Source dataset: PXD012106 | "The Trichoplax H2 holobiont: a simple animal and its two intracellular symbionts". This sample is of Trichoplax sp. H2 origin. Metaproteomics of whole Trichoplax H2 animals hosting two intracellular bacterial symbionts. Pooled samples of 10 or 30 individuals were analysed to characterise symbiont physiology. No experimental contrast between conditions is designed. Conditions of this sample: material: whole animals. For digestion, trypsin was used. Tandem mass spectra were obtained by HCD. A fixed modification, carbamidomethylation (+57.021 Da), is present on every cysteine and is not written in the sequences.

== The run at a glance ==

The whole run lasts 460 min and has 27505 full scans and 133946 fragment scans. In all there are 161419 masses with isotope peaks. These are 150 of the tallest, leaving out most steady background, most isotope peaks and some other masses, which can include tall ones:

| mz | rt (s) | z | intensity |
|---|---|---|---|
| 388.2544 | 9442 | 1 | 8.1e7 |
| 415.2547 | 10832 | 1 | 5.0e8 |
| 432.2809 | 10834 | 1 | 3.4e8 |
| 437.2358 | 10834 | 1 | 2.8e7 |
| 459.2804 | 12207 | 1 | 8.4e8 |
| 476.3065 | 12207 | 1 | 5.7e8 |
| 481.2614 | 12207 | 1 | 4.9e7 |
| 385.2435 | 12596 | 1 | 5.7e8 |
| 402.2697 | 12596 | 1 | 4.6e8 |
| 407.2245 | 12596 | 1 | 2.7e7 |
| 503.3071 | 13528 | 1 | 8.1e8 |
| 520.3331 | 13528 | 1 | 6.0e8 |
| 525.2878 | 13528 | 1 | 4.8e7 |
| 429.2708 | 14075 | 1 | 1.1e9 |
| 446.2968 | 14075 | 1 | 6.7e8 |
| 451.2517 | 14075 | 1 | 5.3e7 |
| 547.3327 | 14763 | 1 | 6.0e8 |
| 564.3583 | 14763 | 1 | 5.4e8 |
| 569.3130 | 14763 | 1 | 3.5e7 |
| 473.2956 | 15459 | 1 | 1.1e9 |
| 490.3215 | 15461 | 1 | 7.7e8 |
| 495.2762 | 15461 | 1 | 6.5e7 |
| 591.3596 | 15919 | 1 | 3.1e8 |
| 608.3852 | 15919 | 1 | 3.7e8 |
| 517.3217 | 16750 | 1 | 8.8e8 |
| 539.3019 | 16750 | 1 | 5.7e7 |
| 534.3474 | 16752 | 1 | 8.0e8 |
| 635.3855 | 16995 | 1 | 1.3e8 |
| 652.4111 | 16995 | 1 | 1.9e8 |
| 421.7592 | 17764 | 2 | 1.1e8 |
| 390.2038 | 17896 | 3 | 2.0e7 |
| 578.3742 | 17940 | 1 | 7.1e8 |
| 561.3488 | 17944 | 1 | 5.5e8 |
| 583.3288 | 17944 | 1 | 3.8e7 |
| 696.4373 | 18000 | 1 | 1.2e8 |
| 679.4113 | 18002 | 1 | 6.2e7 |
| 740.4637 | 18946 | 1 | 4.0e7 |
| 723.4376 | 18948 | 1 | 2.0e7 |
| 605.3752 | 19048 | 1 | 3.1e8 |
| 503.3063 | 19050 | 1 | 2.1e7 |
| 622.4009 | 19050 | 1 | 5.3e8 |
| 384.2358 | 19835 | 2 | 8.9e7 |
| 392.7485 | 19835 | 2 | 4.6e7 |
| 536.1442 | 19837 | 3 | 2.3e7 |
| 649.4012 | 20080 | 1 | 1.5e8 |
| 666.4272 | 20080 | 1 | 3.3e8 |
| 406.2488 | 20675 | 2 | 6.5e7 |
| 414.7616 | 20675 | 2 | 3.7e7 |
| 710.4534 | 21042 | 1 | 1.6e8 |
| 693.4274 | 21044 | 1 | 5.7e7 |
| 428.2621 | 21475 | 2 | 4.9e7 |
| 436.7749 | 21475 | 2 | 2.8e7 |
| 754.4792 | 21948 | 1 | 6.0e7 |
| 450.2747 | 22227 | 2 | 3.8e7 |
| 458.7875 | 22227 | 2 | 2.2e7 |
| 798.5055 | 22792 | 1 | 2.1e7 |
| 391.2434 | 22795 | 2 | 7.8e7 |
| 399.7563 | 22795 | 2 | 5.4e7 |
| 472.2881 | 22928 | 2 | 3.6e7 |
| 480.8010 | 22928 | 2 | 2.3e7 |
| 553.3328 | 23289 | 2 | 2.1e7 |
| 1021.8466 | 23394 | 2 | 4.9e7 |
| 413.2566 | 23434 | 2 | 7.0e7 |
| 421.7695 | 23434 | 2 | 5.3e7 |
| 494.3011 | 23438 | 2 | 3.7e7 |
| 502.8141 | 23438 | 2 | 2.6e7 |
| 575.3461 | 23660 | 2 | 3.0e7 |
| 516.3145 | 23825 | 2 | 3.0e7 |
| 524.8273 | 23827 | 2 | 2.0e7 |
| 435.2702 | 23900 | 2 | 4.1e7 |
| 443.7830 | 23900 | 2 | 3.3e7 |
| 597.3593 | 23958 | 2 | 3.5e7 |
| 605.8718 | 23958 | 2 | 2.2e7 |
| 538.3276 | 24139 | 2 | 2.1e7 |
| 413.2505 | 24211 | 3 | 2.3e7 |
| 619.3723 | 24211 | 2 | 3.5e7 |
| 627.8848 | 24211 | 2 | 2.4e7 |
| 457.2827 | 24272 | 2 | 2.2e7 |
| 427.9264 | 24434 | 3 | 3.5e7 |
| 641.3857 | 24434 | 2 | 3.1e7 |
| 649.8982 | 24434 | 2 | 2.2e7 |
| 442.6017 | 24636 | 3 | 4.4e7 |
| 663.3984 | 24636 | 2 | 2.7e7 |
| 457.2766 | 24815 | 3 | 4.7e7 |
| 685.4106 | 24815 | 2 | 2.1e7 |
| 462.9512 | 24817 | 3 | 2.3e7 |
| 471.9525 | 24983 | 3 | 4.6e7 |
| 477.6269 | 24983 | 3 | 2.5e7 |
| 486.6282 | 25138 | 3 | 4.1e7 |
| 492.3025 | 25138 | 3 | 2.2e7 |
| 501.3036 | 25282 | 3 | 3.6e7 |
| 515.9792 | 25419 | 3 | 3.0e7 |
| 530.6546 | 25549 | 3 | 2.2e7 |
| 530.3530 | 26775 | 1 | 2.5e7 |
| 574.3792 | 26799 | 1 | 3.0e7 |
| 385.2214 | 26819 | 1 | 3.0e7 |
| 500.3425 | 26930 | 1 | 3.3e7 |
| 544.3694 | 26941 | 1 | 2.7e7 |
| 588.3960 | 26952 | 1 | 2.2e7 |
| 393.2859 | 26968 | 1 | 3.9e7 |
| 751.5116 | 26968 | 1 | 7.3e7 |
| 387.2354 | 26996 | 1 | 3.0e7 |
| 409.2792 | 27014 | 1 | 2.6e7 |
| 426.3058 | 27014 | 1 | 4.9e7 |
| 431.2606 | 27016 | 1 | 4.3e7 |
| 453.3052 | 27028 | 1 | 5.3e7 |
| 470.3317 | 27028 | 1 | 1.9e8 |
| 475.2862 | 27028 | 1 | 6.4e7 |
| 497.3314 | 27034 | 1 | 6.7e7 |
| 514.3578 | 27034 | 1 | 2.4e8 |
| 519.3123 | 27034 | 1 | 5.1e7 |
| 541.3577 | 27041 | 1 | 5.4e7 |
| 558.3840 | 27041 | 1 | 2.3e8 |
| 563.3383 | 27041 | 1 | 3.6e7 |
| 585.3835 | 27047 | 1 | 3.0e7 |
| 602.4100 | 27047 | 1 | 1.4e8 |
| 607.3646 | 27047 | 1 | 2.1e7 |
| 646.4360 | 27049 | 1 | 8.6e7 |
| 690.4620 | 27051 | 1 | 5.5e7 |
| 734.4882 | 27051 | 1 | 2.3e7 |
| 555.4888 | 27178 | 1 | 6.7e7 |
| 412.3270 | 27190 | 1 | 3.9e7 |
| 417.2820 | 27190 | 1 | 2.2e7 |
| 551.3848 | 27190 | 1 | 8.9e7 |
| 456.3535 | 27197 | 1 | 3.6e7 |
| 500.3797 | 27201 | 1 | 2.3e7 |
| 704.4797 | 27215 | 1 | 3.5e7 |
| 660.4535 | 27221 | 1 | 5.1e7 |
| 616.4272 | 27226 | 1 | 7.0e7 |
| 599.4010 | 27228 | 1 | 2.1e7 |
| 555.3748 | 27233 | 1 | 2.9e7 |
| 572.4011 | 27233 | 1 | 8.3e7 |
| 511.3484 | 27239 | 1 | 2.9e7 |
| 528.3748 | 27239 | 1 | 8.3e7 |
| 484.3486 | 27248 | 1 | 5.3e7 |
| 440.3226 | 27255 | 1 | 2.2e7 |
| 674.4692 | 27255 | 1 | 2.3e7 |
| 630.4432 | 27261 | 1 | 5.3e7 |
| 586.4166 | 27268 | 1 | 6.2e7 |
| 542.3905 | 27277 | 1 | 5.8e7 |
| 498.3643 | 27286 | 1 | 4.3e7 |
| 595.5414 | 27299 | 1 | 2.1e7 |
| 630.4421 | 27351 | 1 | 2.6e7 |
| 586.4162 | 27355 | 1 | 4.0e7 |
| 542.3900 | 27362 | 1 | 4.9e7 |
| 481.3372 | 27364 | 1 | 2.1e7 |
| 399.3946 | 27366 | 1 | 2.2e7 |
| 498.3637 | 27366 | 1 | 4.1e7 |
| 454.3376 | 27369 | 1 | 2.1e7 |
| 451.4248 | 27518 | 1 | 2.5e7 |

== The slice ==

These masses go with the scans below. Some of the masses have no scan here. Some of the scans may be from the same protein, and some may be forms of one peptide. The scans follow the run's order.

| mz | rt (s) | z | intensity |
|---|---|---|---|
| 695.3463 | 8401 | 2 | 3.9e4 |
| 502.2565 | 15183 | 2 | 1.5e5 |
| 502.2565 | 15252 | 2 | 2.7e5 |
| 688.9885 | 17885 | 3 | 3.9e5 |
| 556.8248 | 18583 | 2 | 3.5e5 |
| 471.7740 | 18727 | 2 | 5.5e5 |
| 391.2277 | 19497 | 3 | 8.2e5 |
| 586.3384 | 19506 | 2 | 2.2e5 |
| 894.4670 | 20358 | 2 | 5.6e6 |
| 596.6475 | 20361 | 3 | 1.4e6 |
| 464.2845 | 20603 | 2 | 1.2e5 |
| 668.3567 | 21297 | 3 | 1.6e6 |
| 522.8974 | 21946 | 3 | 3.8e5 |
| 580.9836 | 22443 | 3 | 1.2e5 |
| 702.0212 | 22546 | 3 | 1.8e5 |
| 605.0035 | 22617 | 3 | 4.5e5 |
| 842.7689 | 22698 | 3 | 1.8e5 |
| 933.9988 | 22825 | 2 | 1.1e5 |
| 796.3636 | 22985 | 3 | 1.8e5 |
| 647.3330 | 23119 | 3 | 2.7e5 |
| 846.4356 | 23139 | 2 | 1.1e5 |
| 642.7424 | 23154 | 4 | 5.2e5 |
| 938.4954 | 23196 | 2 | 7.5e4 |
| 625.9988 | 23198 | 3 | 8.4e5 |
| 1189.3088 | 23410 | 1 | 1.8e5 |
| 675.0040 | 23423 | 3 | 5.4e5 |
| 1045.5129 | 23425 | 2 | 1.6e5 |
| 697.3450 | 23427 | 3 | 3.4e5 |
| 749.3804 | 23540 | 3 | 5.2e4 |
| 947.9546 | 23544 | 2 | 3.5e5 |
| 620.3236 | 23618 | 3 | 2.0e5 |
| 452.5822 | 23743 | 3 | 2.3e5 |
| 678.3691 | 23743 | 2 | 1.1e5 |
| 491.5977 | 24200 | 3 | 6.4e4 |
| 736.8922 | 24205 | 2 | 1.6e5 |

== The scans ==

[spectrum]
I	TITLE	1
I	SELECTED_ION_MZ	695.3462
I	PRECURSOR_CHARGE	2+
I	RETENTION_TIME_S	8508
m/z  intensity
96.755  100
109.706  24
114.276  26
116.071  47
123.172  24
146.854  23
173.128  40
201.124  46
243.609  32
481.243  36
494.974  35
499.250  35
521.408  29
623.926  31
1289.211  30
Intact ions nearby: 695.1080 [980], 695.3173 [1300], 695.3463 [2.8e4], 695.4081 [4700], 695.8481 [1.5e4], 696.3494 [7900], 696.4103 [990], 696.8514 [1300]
Interpreted peaks:
y1	116.071
y5	499.250
b2	201.124
y5-H2O	481.243
a2	173.128
Best hit: TVTTSSTNVPANTP 60%; else another sequence or form 40%

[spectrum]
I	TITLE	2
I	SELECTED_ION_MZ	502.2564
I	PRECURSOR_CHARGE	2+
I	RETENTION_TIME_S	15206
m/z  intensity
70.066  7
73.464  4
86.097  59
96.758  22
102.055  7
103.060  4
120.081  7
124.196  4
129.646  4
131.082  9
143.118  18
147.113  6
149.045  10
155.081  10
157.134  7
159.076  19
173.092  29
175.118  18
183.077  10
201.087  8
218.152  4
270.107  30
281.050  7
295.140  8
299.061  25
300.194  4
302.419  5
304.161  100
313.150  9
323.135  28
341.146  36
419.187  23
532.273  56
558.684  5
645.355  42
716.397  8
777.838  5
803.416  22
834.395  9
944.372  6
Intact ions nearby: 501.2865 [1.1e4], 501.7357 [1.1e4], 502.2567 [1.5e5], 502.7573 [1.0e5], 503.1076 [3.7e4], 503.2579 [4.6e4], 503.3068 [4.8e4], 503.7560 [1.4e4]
Interpreted peaks:
y1	175.118
y2	304.161
y3	419.187
y4	532.273
y5	645.355
y6	716.397
y7	803.416
b2	201.087
b2-H2O	183.077
b3-H2O	270.107
b4-H2O	341.146
a1	102.055
a2	173.092
internal AS-CO	131.082
internal AS	159.076
imm. L/I	86.097
Best hit: EASAIIDER 99%

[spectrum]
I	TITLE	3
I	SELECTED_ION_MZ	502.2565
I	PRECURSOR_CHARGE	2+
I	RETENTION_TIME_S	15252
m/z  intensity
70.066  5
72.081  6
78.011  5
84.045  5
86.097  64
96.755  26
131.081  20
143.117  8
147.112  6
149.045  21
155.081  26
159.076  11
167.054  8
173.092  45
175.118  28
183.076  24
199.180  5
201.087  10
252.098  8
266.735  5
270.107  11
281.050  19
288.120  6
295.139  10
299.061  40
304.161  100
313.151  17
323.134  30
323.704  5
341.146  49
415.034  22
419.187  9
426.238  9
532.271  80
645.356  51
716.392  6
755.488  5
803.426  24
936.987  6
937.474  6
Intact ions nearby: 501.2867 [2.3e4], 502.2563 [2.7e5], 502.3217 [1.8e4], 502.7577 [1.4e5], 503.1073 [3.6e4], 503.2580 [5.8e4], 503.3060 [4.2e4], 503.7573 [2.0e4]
The same precursor as scan 2. The peaks in common include scan 2's b2, y1, y2, y3, y4, y5, y6 and y7.
Interpreted peaks:
y1	175.118
y2	304.161
y3	419.187
y4	532.271
y5	645.356
y6	716.392
y7	803.426
b2	201.087
b3	288.120
b2-H2O	183.076
b3-H2O	270.107
b4-H2O	341.146
a2	173.092
internal AS-CO	131.081
internal AS	159.076
imm. E-H2O	84.045
imm. L/I	86.097
Best hit: EASAIIDER 99%

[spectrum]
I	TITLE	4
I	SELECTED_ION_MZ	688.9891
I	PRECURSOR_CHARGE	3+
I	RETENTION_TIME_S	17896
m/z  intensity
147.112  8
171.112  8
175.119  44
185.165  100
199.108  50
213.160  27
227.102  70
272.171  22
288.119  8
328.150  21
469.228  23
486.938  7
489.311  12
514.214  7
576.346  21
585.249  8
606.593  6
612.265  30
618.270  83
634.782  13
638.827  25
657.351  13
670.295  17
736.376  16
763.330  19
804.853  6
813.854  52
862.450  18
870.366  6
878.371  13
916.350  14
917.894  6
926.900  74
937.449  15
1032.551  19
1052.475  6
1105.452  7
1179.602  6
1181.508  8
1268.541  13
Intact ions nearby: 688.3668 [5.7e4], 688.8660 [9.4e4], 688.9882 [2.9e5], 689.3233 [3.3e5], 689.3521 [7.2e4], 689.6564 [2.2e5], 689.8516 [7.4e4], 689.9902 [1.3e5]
Interpreted peaks:
y1	175.119
y4	489.311
y5	576.346
y6	736.376
y8	937.449
y8^2	469.228
y9	1052.475
y10	1181.508
y11	1268.541
y11^2	634.782
y12^2	670.295
y14^2	763.330
y15^2	813.854
y16^2	878.371
y17^2	926.900
y17^3	618.270
b2	213.160
y15-H2O^2	804.853
y17-H2O^2	917.894
a2	185.165
internal PE-CO	199.108
internal PE	227.102
internal ETG	288.119
internal PET	328.150
internal PETGE	514.214
internal PETGEA	585.249
Best hit: VIPETGEASEDSNCSSVKR 99%

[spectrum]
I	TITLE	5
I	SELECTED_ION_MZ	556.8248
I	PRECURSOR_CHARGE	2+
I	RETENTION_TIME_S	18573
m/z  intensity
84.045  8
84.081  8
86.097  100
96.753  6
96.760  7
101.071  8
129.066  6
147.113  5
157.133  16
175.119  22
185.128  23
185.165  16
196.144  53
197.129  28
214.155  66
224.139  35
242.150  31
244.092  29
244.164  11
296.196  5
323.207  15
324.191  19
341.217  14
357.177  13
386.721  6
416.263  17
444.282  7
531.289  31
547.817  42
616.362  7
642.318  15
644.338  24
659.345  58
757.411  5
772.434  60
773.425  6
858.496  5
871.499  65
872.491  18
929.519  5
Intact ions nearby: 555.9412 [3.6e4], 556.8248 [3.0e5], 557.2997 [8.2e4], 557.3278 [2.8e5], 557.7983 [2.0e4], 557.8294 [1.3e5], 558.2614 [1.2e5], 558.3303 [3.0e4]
Interpreted peaks:
y1	175.119
y3	416.263
y4	531.289
y5	659.345
y6	772.434
y6^2	386.721
y7	871.499
b2	242.150
b3	341.217
y5-NH3	642.318
b2-H2O	224.139
b3-H2O	323.207
b3-NH3	324.191
a1	101.071
a2	214.155
parent-H2O^2	547.817
internal QD	244.092
internal LQD	357.177
imm. Q-NH3	84.045
imm. L/I	86.097
Best hit: QIVLQDQIR 99%

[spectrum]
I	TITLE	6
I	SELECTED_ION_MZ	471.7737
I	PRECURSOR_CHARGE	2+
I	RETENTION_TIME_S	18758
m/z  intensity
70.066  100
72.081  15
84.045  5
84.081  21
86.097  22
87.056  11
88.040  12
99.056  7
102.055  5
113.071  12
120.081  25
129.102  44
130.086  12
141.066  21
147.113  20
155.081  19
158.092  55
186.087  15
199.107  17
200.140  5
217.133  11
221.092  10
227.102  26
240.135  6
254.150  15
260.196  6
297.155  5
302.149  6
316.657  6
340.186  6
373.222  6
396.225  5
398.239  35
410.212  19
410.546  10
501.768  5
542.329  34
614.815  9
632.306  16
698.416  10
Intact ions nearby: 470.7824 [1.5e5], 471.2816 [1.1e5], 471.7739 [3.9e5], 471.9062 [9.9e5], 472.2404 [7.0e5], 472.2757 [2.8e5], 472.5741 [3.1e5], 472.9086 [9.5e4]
Interpreted peaks:
y1	147.113
y5	542.329
y7	698.416
y8^2	398.239
b3	302.149
y1-H2O	129.102
y1-NH3	130.086
a2	217.133
internal PGV	254.150
internal PAQ	297.155
internal VPAQ	396.225
imm. P	70.066
imm. V	72.081
imm. Q-NH3	84.045
imm. K-NH3	84.081
imm. F	120.081
Best hit: FPGVPAQVK 99%

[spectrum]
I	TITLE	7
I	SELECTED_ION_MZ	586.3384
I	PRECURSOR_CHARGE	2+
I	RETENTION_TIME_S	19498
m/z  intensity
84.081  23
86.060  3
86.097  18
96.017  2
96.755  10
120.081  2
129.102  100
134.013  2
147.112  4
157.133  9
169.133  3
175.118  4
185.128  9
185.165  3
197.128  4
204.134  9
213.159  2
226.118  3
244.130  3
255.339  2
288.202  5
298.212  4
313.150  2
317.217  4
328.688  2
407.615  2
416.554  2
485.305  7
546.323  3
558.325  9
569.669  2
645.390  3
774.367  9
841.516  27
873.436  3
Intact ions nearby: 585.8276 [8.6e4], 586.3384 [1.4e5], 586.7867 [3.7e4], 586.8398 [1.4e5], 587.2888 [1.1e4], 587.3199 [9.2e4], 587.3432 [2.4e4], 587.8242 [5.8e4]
Interpreted peaks:
y1	147.112
y2	204.134
y3	317.217
y6	546.323
y7	645.390
y9	841.516
y10^2	485.305
y1-H2O	129.102
b3-H2O	313.150
imm. K-NH3	84.081
imm. L/I	86.097
Best hit: SDKPVVASALGK 99%

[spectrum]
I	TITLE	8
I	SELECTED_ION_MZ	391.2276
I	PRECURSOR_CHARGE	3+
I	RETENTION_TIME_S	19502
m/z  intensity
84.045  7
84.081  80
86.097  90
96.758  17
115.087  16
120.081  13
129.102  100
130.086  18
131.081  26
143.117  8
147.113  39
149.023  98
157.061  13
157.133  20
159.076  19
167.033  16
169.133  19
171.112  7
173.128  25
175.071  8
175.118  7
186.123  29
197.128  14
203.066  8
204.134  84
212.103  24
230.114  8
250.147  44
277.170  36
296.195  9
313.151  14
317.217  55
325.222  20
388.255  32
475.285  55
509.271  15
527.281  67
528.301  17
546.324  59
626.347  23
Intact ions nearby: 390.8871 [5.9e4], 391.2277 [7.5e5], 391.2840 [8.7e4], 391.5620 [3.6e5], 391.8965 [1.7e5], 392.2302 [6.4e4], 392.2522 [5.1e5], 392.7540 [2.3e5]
The same neutral mass as scan 7, at another charge and at about the same time. Shared peaks include that scan's y1, y2, y3 and y6.
Interpreted peaks:
y1	147.113
y2	204.134
y3	317.217
y4	388.255
y5	475.285
y6	546.324
b2	203.066
b5	527.281
b6	626.347
y1-H2O	129.102
y1-NH3	130.086
y2-H2O	186.123
b3-H2O	313.151
b5-H2O	509.271
a2	175.071
internal AS-CO	131.081
internal VA-CO	143.117
internal AS	159.076
internal PV-CO	169.133
internal VA	171.112
internal PV	197.128
internal ASA-H2O	212.103
internal ASA	230.114
internal PVV	296.195
internal KPV	325.222
imm. K-NH3	84.081
imm. L/I	86.097
Best hit: SDKPVVASALGK 99%

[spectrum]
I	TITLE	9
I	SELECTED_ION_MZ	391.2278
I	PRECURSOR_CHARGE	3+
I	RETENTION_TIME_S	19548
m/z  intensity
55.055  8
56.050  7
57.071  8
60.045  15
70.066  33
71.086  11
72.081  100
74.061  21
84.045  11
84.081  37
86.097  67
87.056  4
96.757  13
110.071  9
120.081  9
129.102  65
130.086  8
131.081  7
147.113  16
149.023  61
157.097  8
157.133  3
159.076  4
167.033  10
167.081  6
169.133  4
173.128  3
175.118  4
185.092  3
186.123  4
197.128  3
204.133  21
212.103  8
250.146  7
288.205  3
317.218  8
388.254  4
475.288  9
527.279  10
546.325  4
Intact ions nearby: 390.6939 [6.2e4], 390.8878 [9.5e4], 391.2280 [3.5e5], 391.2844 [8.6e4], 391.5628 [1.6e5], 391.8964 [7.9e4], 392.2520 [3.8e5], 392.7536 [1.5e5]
Same precursor as scan 8. Recurring here: that scan's b5, y1, y2, y3, y4, y5 and y6.
Interpreted peaks:
y1	147.113
y1^2	74.061
y2	204.133
y3	317.218
y4	388.254
y5	475.288
y6	546.325
b5	527.279
y1-H2O	129.102
y1-NH3	130.086
y2-H2O	186.123
a1	60.045
internal AS-CO	131.081
internal AS	159.076
internal PV-CO	169.133
internal PV	197.128
imm. P	70.066
imm. V	72.081
imm. K-NH3	84.081
imm. L/I	86.097
Best hit: SDKPVVASALGK 99%

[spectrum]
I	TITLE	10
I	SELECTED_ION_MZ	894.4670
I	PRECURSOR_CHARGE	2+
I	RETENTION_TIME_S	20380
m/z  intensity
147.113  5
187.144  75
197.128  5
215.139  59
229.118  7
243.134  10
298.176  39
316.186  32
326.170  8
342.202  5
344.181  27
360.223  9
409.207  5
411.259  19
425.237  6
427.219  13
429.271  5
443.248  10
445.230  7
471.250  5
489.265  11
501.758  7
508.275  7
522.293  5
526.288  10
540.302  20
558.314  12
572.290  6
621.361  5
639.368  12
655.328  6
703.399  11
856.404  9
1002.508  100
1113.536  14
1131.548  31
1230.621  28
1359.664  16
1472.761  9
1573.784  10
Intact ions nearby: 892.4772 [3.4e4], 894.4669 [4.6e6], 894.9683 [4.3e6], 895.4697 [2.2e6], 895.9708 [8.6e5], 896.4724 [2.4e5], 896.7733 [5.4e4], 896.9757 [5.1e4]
Interpreted peaks:
y1	147.113
y3	360.223
y4	489.265
y6	703.399
y9	1002.508
y9^2	501.758
y10	1131.548
y11	1230.621
y12	1359.664
y14	1573.784
b2	215.139
b3	316.186
b4	429.271
b5	558.314
y4-H2O	471.250
y10-H2O	1113.536
b2-H2O	197.128
b3-H2O	298.176
b4-H2O	411.259
b5-H2O	540.302
b6-H2O	639.368
a2	187.144
internal EV	229.118
internal LE	243.134
internal VEP	326.170
internal LEV	342.202
internal TLE	344.181
internal TLEV	443.248
Best hit: TITLEVEPSDTIENVK 99%

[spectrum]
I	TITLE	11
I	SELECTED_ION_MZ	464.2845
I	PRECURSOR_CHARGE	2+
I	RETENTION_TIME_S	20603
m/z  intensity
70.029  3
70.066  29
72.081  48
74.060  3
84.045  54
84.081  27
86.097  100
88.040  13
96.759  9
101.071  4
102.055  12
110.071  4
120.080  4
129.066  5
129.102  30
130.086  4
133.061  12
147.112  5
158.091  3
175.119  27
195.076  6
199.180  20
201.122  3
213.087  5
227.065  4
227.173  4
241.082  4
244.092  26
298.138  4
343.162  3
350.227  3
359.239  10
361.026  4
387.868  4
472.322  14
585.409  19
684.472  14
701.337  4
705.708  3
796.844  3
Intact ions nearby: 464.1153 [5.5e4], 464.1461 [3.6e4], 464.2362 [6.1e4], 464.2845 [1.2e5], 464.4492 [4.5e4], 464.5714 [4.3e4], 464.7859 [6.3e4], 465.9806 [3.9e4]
Interpreted peaks:
y1	175.119
y3	359.239
y4	472.322
y5	585.409
y6	684.472
b2	244.092
b3	343.162
y1-NH3	158.091
b2-NH3	227.065
a1	88.040
internal LL-CO	199.180
internal LL	227.173
imm. V	72.081
imm. Q-NH3	84.045
imm. L/I	86.097
imm. Q	101.071
Best hit: DQVLLALR 99%

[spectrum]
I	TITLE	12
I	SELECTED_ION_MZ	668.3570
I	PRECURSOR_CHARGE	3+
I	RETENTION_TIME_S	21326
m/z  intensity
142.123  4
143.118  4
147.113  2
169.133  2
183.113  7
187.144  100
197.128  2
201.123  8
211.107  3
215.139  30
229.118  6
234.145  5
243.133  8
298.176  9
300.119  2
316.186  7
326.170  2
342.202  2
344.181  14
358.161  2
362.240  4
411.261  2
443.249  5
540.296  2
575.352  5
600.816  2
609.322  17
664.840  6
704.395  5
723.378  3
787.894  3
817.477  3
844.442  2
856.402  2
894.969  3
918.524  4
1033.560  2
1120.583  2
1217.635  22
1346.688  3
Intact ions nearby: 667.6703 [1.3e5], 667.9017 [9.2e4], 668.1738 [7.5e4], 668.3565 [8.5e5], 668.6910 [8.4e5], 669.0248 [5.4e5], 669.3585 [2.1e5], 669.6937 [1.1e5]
Against scan 10, the neutral mass is about 215.13 Da heavier. The peaks in common include that scan's b2, b3 and y1. Moved by the same mass, divided by the ion's charge: scan 10's y3 to 575.352 (y5 here), y4 to 704.395 (y6 here), y6 to 918.524 (y8 here), y9 to 1217.635 (y11 here), y9^2 to 609.322 (y11^2 here).
Interpreted peaks:
y1	147.113
y2	234.145
y3	362.240
y5	575.352
y6	704.395
y7	817.477
y8	918.524
y9	1033.560
y10	1120.583
y11	1217.635
y11^2	609.322
y12	1346.688
y13^2	723.378
y14^2	787.894
y15^2	844.442
y16^2	894.969
b2	215.139
b3	316.186
y12-H2O^2	664.840
b2-H2O	197.128
b3-H2O	298.176
b4-H2O	411.261
a2	187.144
internal EV-CO	201.123
internal EV-H2O	211.107
internal EV	229.118
internal LE	243.133
internal PSD	300.119
internal VEP	326.170
internal LEV	342.202
internal TLE	344.181
internal EVE	358.161
internal TLEV	443.249
Best hit: TITLEVEPSDTIENVKSK 99%

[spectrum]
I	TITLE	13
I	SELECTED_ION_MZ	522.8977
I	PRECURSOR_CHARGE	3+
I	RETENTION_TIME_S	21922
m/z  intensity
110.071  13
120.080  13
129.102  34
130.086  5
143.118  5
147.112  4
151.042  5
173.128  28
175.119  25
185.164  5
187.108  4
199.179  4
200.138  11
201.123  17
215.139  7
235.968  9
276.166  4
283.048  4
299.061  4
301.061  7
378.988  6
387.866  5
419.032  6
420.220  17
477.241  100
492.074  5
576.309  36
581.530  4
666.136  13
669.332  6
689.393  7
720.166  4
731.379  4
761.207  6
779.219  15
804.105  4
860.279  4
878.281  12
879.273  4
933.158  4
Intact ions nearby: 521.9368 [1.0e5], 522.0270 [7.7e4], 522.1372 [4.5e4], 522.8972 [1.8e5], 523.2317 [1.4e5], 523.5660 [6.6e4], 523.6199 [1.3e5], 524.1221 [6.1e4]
Interpreted peaks: -
Best hit: no confident match

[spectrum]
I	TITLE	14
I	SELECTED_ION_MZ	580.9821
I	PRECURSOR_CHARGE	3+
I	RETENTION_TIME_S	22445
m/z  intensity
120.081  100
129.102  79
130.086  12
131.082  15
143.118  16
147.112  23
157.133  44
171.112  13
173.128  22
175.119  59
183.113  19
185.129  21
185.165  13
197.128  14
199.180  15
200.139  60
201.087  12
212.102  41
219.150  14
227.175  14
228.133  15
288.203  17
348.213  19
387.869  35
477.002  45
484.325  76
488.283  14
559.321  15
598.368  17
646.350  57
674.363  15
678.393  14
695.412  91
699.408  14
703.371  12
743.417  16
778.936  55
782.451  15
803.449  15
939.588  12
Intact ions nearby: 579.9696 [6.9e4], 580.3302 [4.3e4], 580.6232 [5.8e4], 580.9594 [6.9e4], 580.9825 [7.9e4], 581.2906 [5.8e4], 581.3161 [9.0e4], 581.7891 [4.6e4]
Interpreted peaks:
y1	175.119
y2	288.203
y4	484.325
y5	598.368
y6^2	348.213
y7	782.451
b2	228.133
b6	699.408
y6-NH3	678.393
a2	200.139
Best hit: NLKETIMESPNPVLR 99%

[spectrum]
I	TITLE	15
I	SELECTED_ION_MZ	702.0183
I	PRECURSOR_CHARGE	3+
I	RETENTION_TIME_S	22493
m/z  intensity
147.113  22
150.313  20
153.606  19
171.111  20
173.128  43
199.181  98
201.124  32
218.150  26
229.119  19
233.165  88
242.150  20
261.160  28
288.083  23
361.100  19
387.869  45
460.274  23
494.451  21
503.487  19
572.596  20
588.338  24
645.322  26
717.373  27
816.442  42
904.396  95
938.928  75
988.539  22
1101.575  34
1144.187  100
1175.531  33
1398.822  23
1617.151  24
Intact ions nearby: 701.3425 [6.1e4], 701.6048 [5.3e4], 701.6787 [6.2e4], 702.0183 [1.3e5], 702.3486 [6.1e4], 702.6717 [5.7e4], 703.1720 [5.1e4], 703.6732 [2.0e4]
Interpreted peaks:
y1	147.113
y2	218.150
y4	460.274
y5	588.338
y6	717.373
y7	816.442
y10	1101.575
b8	904.396
b11	1175.531
y2-NH3	201.124
Best hit: RSEVSESEVDGLVEQELAK 99%

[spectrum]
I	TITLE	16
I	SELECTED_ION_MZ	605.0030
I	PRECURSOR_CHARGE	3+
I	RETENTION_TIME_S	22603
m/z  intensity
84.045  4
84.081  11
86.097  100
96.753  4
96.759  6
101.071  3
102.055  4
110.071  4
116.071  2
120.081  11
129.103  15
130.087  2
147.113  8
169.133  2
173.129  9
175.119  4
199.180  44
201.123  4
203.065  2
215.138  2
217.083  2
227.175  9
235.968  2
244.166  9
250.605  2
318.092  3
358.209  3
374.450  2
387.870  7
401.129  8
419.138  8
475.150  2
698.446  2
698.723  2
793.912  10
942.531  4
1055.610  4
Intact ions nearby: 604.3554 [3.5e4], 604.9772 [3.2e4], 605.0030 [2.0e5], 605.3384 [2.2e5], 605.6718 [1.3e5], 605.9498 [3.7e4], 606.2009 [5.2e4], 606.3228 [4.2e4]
Interpreted peaks:
y1	147.113
y2	244.166
y3	358.209
y8	942.531
y9	1055.610
y14^2	793.912
b2	227.175
y1-H2O	129.103
y1-NH3	130.087
a2	199.180
internal LS-CO	173.129
internal LS	201.123
internal SD	203.065
internal TI	215.138
internal DT	217.083
internal SDD	318.092
internal SDDT	419.138
imm. E-H2O	84.045
imm. K-NH3	84.081
imm. L/I	86.097
imm. E	102.055
Best hit: LLSDDTIIEDVKINPK 90%

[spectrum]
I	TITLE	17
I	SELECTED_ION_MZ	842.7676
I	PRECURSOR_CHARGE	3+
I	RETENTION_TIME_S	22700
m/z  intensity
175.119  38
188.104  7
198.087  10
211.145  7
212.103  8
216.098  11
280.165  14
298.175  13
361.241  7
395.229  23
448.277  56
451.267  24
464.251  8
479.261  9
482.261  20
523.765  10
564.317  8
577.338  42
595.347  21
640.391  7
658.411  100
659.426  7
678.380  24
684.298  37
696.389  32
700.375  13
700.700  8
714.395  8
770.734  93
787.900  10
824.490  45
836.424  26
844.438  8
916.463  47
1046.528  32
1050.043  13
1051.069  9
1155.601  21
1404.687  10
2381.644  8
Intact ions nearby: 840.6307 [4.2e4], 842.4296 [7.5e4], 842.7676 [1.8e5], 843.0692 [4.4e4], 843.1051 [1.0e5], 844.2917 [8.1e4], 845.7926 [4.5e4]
Interpreted peaks:
y1	175.119
y12	1404.687
y14^2	787.900
y15^2	844.438
y17^2	916.463
y20^2	1050.043
y23^2	1155.601
y23^3	770.734
b2	216.098
b2-H2O	198.087
a2	188.104
parent-H2O^3	836.424
internal PGG	212.103
internal PGGPGL	479.261
Best hit: QSPGGPGLGSLGISVTQEEKEAIDR at M+1 90%

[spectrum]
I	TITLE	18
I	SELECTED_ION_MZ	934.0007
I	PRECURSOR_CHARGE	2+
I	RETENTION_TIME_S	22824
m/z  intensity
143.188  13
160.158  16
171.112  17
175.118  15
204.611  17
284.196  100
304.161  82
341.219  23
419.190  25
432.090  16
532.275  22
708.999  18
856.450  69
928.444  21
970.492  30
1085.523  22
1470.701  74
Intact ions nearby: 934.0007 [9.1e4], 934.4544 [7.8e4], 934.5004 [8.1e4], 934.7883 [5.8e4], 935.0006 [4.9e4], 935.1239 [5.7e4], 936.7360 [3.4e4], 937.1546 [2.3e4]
Interpreted peaks:
y1	175.118
y2	304.161
y3	419.190
y4	532.275
y7	856.450
y8	970.492
y9	1085.523
y14	1470.701
b2	171.112
b3	284.196
internal NIL	341.219
Best hit: IGIIGGTGLDNPNILDER 99%

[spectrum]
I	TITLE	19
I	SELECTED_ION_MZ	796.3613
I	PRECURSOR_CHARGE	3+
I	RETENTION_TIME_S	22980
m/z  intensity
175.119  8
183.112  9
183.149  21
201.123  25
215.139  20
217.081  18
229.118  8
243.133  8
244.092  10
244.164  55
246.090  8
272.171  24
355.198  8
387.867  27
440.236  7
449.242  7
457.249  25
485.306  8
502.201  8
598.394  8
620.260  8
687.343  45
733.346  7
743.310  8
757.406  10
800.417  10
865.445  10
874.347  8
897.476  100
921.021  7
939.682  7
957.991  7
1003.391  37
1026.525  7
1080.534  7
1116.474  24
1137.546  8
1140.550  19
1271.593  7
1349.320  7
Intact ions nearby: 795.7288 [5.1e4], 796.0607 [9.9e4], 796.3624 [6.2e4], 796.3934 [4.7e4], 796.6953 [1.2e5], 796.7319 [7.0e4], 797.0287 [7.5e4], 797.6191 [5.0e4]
Interpreted peaks:
y1	175.119
y2	272.171
y4	457.249
y6	687.343
y7	800.417
y8	897.476
y8^2	449.242
y9	1026.525
y10	1140.550
y11	1271.593
b6	743.310
b7	874.347
b8	1003.391
b8^2	502.201
b9	1116.474
y8-H2O^2	440.236
internal IT	215.139
internal SE	217.081
internal EL	243.133
internal NE	244.092
internal MN	246.090
Best hit: NHQSEFMELMNEPITEGQPR 99%

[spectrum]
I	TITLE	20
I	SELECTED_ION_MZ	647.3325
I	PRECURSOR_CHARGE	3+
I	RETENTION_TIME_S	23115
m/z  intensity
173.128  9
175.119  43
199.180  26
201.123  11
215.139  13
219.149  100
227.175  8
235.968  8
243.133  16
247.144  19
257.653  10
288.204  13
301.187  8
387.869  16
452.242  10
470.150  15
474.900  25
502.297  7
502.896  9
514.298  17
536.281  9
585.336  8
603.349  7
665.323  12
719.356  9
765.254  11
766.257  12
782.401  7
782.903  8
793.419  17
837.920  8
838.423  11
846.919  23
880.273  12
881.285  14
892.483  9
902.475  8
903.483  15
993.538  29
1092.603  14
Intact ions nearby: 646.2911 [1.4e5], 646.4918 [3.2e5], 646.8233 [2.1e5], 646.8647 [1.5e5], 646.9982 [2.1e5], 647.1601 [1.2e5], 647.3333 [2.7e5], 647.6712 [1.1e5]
Interpreted peaks:
y1	175.119
y4	536.281
y5	665.323
y6	793.419
y7	892.483
y8	993.538
y9	1092.603
y10^2	603.349
y13^2	782.401
y14^2	846.919
b2	247.144
y14-H2O^2	837.920
a2	219.149
internal VT-CO	173.128
internal VT	201.123
y13^2 M+1	782.903
y14-H2O^2 M+1	838.423
Best hit: FVEENDLVTVKEFVDR at M+1 99%

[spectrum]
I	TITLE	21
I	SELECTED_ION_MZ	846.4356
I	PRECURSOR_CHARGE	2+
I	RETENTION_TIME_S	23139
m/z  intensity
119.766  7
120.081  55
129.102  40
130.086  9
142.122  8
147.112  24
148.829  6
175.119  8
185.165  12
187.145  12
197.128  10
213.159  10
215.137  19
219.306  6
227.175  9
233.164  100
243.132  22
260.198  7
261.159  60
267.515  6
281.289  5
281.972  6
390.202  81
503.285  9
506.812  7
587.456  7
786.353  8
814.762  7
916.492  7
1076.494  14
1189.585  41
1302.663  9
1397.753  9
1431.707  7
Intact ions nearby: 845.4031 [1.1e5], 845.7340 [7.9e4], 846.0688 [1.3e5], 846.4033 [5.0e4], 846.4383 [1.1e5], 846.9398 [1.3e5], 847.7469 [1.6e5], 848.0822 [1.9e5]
Interpreted peaks:
y1	147.112
y2	260.198
y10	1189.585
y11	1302.663
y12	1431.707
b2	261.159
b3	390.202
b4	503.285
b9	1076.494
y1-H2O	129.102
y1-NH3	130.086
a2	233.164
internal IE-CO	215.137
internal IL	227.175
internal IE	243.132
imm. F	120.081
Best hit: FIEILDNACENILK 99%

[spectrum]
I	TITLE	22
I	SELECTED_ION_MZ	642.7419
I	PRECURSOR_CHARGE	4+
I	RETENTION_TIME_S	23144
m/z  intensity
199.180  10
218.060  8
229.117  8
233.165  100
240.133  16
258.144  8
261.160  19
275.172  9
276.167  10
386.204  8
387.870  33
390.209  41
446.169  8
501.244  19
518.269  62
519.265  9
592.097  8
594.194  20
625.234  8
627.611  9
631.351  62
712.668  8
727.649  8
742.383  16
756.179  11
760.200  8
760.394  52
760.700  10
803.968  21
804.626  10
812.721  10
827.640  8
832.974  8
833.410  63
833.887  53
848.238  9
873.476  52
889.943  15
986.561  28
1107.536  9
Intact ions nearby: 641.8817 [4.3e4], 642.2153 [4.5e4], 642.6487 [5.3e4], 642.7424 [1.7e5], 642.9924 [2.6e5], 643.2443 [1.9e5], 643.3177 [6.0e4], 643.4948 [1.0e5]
Interpreted peaks: -
Best hit: unidentified

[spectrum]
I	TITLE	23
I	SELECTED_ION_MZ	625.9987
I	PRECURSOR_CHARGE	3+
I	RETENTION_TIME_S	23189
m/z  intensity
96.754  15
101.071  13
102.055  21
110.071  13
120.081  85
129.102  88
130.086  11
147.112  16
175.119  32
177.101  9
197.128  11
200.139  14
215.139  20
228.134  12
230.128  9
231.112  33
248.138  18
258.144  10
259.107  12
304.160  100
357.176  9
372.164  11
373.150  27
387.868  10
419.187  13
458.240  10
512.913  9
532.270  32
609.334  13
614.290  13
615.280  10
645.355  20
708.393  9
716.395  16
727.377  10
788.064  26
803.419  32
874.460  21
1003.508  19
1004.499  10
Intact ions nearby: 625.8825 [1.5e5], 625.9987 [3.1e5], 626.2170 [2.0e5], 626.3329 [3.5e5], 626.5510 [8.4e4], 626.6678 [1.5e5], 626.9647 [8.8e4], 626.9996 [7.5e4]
Relative to scan 3, this peptide measures about 872.48 Da heavier. Recurring here: that scan's y1, y2, y3, y4, y5, y6 and y7.
Interpreted peaks:
y1	175.119
y2	304.160
y3	419.187
y4	532.270
y5	645.355
y6	716.395
y7	803.419
y8	874.460
y9	1003.508
b2-NH3	259.107
b3-H2O	372.164
b3-NH3	373.150
b5-H2O	614.290
b5-NH3	615.280
b6-H2O	727.377
a1	101.071
a2	248.138
internal NI-CO	200.139
internal NI	228.134
internal KE	258.144
internal NIE	357.176
imm. E	102.055
imm. F	120.081
Best hit: QFNIELKEASAIIDER 99%

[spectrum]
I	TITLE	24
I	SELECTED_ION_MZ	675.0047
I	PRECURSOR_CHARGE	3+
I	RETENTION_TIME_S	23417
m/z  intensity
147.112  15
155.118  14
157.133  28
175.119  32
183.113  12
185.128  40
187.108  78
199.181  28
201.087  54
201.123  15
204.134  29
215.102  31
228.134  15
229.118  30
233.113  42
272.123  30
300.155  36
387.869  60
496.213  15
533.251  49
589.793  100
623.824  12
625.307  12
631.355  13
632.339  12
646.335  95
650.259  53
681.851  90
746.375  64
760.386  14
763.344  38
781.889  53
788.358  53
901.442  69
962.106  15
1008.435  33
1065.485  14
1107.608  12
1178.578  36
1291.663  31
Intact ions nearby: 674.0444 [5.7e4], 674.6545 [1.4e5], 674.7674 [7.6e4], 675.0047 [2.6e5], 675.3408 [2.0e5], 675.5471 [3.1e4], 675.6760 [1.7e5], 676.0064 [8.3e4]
Interpreted peaks:
y2	233.113
b4	496.213
b9	1065.485
b9^2	533.251
b10	1178.578
b10^2	589.793
b11	1291.663
b11^2	646.335
b12^2	681.851
b13^2	746.375
b14^2	781.889
y2-H2O	215.102
internal LA-CO	157.133
internal LA	185.128
internal AE	201.087
internal DI-CO	201.123
internal DI	229.118
internal AEA	272.123
internal ALD	300.155
Best hit: KDHDIQQAELLAEALDVD 90%

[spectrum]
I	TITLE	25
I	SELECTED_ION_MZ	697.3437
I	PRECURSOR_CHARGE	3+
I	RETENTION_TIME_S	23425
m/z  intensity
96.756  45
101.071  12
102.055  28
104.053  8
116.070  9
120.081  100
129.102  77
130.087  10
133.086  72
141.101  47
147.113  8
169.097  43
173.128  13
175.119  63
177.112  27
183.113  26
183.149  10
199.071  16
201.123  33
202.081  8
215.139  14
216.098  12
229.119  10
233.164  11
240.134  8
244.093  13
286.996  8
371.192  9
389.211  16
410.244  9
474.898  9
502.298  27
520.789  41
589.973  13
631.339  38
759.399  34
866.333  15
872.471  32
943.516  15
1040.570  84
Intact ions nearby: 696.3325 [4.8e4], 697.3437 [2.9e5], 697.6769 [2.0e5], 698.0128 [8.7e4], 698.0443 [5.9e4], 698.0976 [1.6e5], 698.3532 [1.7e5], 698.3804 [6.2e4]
Interpreted peaks:
y1	175.119
y3	389.211
y4	502.298
y5	631.339
y6	759.399
y8	943.516
y9	1040.570
y9^2	520.789
b8	866.333
internal AP-CO	141.101
internal AP	169.097
internal EV-CO	201.123
internal EV	229.119
internal APA	240.134
internal LQE	371.192
imm. Q	101.071
imm. E	102.055
imm. F	120.081
Best hit: FGSEGCEVIAPALQEIVDR 99%

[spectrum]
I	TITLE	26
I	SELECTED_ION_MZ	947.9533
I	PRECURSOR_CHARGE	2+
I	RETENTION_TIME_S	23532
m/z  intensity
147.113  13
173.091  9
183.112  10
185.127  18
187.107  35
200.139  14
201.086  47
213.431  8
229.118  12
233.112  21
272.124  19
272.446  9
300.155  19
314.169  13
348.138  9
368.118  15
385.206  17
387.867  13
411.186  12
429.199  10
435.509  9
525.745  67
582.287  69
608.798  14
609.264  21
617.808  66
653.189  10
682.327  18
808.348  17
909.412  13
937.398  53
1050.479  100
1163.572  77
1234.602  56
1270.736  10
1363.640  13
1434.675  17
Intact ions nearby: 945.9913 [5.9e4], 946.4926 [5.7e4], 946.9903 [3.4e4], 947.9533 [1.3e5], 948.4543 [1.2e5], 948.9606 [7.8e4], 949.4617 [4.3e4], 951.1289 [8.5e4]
Relative to scan 24, the neutral mass is about 128.10 Da lighter. The peaks in common include that scan's y2. Shifted by that mass, divided by the ion's charge: scan 24's b4 to 368.118 (b3 here), b9 to 937.398 (b8 here), b10 to 1050.479 (b9 here), b10^2 to 525.745 (b9^2 here), b11 to 1163.572 (b10 here).
Interpreted peaks:
y2	233.112
y3	348.138
b3	368.118
b5	609.264
b7	808.348
b8	937.398
b9	1050.479
b9^2	525.745
b10	1163.572
b10^2	582.287
b11	1234.602
b11^2	617.808
b12	1363.640
b12^2	682.327
b13	1434.675
b11-H2O^2	608.798
internal AE-CO	173.091
internal LA	185.127
internal AE	201.086
internal DI	229.118
internal AEA	272.124
internal ALD	300.155
internal AEL	314.169
internal LAEA	385.206
internal EALD	429.199
Best hit: DHDIQQAELLAEALDVD 99%

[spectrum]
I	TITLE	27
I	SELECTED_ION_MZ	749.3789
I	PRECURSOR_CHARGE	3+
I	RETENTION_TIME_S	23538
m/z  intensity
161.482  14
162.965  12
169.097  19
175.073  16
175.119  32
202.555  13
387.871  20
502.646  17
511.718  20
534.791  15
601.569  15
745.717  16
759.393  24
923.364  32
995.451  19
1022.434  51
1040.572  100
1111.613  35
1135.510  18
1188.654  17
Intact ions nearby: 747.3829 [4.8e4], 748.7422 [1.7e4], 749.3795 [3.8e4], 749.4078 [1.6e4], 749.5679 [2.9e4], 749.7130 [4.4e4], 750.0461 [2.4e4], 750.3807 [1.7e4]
Against scan 25, this peptide measures about 156.11 Da heavier. Shared peaks include scan 25's y1, y6 and y9. Shifted by that mass: that scan's b8 to 1022.434 (b9 here).
Interpreted peaks:
y1	175.119
y6	759.393
y9	1040.572
y10	1111.613
b8	923.364
b9	1022.434
b9^2	511.718
b10	1135.510
internal AP	169.097
Best hit: RFGSEGCEVIAPALQEIVDR 90%

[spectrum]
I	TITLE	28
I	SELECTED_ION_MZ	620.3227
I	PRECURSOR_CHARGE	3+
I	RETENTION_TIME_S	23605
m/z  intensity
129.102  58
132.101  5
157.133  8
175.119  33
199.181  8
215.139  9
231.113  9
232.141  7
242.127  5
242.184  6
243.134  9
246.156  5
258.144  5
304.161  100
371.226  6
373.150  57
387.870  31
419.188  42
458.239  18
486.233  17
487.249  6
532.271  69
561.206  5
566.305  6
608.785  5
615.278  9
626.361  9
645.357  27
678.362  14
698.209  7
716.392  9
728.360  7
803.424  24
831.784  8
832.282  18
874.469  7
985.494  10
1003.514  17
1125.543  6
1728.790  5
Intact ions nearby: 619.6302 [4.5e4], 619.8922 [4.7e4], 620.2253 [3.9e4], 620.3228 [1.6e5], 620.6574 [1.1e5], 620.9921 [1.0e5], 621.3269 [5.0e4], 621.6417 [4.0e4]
Relative to scan 23, this peptide measures about 17.03 Da lighter. The peaks in common include that scan's y2, y3, y4, y5, y6, y7, y8 and y9.
Interpreted peaks:
y1	175.119
y2	304.161
y3	419.188
y4	532.271
y5	645.357
y6	716.392
y7	803.424
y8	874.469
y9	1003.514
y10^2	566.305
b3	373.150
b4	486.233
b5	615.278
b6	728.360
b8	985.494
y12-H2O^2	678.362
b10-H2O	1125.543
a2	231.113
a4	458.239
internal IE-CO	215.139
internal IE	243.134
internal KE	258.144
internal ELK	371.226
Best hit: [Gln->pyro-Glu]-QFNIELKEASAIIDER 99%

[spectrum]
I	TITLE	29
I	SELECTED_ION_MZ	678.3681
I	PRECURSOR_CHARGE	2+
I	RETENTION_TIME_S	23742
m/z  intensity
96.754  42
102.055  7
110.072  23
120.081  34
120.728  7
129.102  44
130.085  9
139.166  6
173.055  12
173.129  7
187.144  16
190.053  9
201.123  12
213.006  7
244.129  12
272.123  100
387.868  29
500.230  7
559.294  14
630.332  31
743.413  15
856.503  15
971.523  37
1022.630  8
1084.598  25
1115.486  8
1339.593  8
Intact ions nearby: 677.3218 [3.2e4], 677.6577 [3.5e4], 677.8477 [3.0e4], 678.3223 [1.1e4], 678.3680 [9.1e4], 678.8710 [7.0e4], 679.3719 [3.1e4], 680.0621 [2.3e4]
Interpreted peaks:
y4	559.294
y5	630.332
y6	743.413
y7	856.503
y8	971.523
y9	1084.598
b2	173.055
b3	272.123
b5	500.230
y1-H2O	129.102
y1-NH3	130.085
a3	244.129
imm. H	110.072
imm. F	120.081
Best hit: DGVLDIIAHQFK 99%

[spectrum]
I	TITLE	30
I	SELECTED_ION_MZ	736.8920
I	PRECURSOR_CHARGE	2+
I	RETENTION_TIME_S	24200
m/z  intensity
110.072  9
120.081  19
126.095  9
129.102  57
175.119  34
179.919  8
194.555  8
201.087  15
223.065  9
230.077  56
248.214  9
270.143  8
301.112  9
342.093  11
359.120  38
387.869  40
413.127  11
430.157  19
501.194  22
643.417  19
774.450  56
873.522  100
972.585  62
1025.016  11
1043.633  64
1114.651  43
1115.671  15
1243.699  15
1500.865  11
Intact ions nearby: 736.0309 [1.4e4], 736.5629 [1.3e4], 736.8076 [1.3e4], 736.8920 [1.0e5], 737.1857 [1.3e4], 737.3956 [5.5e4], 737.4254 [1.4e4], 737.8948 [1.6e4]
Interpreted peaks:
y1	175.119
y5	643.417
y6	774.450
y7	873.522
y8	972.585
y9	1043.633
y10	1114.651
y11	1243.699
b2	230.077
b3	359.120
b4	430.157
b5	501.194
b3-NH3	342.093
b4-NH3	413.127
internal EA	201.087
Best hit: NDEAAVVMLELLR 99%

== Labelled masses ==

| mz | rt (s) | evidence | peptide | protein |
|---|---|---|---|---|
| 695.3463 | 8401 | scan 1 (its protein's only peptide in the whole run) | TVTTSSTNVPANTP (uncertain) | Inner membrane component domain-containing protein (B3S9N4), if the peptide is right (rests on one peptide) |
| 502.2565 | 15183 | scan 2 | EASAIIDER | Lipoxygenase domain-containing protein (B3RR87) |
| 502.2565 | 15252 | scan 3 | EASAIIDER | Lipoxygenase domain-containing protein (B3RR87) |
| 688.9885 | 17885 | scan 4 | VIPETGEASEDSNCSSVKR | 2-oxoglutarate dehydrogenase, mitochondrial (B3RW26) |
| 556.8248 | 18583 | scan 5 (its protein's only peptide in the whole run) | QIVLQDQIR | Plasminogen receptor (KT) (B3S3Z4) (rests on one peptide) |
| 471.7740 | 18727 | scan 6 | FPGVPAQVK | Lipoxygenase domain-containing protein (B3RR87) |
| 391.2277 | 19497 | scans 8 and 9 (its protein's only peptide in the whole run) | SDKPVVASALGK | Doublecortin domain-containing protein (B3RTF1) (rests on one peptide) |
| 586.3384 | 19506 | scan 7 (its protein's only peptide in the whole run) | SDKPVVASALGK | Doublecortin domain-containing protein (B3RTF1) (rests on one peptide) |
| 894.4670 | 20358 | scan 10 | TITLEVEPSDTIENVK | Ubiquitin-like domain-containing protein (B3SDJ1) |
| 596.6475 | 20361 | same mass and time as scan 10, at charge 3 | TITLEVEPSDTIENVK | Ubiquitin-like domain-containing protein (B3SDJ1) |
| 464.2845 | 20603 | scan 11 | DQVLLALR | UV excision repair protein RAD23 (B3S2J7) |
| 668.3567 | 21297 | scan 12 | TITLEVEPSDTIENVKSK | Ubiquitin-like domain-containing protein (B3SDJ1) |
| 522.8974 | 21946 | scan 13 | unknown | - |
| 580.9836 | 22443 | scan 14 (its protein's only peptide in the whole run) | NLKETIMESPNPVLR | Myosin motor domain-containing protein (B3RJX2) (rests on one peptide) |
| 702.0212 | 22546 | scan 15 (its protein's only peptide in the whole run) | RSEVSESEVDGLVEQELAK | Expressed protein (B3RZH5) (rests on one peptide) |
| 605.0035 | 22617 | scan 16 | LLSDDTIIEDVKINPK | UV excision repair protein RAD23 (B3S2J7) |
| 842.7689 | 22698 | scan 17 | QSPGGPGLGSLGISVTQEEKEAIDR at M+1 | UV excision repair protein RAD23 (B3S2J7) |
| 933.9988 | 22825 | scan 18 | IGIIGGTGLDNPNILDER | S-methyl-5'-thioadenosine phosphorylase (B3S3S2) |
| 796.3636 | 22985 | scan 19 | NHQSEFMELMNEPITEGQPR | UV excision repair protein RAD23 (B3S2J7) |
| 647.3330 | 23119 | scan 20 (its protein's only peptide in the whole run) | FVEENDLVTVKEFVDR at M+1 | glucose-6-phosphate 1-epimerase (B3RSA1) (rests on one peptide) |
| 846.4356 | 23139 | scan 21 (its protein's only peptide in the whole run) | FIEILDNACENILK | DUF3456 domain-containing protein (B3SCX2) (rests on one peptide) |
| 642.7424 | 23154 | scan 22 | unknown | - |
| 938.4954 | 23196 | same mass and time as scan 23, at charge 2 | QFNIELKEASAIIDER | Lipoxygenase domain-containing protein (B3RR87) |
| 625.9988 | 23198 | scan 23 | QFNIELKEASAIIDER | Lipoxygenase domain-containing protein (B3RR87) |
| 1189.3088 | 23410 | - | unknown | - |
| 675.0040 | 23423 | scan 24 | KDHDIQQAELLAEALDVD | 2-oxoglutarate dehydrogenase, mitochondrial (B3RW26) |
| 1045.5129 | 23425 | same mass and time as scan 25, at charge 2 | FGSEGCEVIAPALQEIVDR | 2-oxoglutarate dehydrogenase, mitochondrial (B3RW26) |
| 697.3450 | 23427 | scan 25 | FGSEGCEVIAPALQEIVDR | 2-oxoglutarate dehydrogenase, mitochondrial (B3RW26) |
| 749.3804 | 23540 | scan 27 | RFGSEGCEVIAPALQEIVDR | 2-oxoglutarate dehydrogenase, mitochondrial (B3RW26) |
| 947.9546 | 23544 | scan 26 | DHDIQQAELLAEALDVD | 2-oxoglutarate dehydrogenase, mitochondrial (B3RW26) |
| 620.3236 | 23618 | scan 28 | [Gln->pyro-Glu]-QFNIELKEASAIIDER | Lipoxygenase domain-containing protein (B3RR87) |
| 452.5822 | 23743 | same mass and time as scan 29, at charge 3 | DGVLDIIAHQFK | Lipoxygenase domain-containing protein (B3RR87) |
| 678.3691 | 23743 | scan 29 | DGVLDIIAHQFK | Lipoxygenase domain-containing protein (B3RR87) |
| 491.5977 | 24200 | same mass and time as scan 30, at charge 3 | NDEAAVVMLELLR | Eukaryotic translation initiation factor 3 subunit M (B3RK58) |
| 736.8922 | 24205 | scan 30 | NDEAAVVMLELLR | Eukaryotic translation initiation factor 3 subunit M (B3RK58) |

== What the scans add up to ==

- Scans 2, 3, 6, 23, 28 and 29: 4 peptides of Lipoxygenase domain-containing protein (TRIADDRAFT_63720, B3RR87, Trichoplax adhaerens). These scans cover residues 154-162, 427-438 and 623-638 of its 660 residues.
- Scans 4, 24, 25, 26 and 27: 5 peptides of 2-oxoglutarate dehydrogenase, mitochondrial (TRIADDRAFT_23841, B3RW26, Trichoplax adhaerens). These scans cover residues 247-266, 853-871 and 971-988 of its 988 residues.
- Scans 10 and 12: 2 peptides of Ubiquitin-like domain-containing protein (TRIADDRAFT_64418, B3SDJ1, Trichoplax adhaerens). These scans cover residues 12-29 of its 457 residues.
- Scans 11, 16, 17 and 19: 4 peptides of UV excision repair protein RAD23 (TRIADDRAFT_58050, B3S2J7, Trichoplax adhaerens). These scans cover residues 56-71, 173-180, 293-312 and 328-352 of its 387 residues.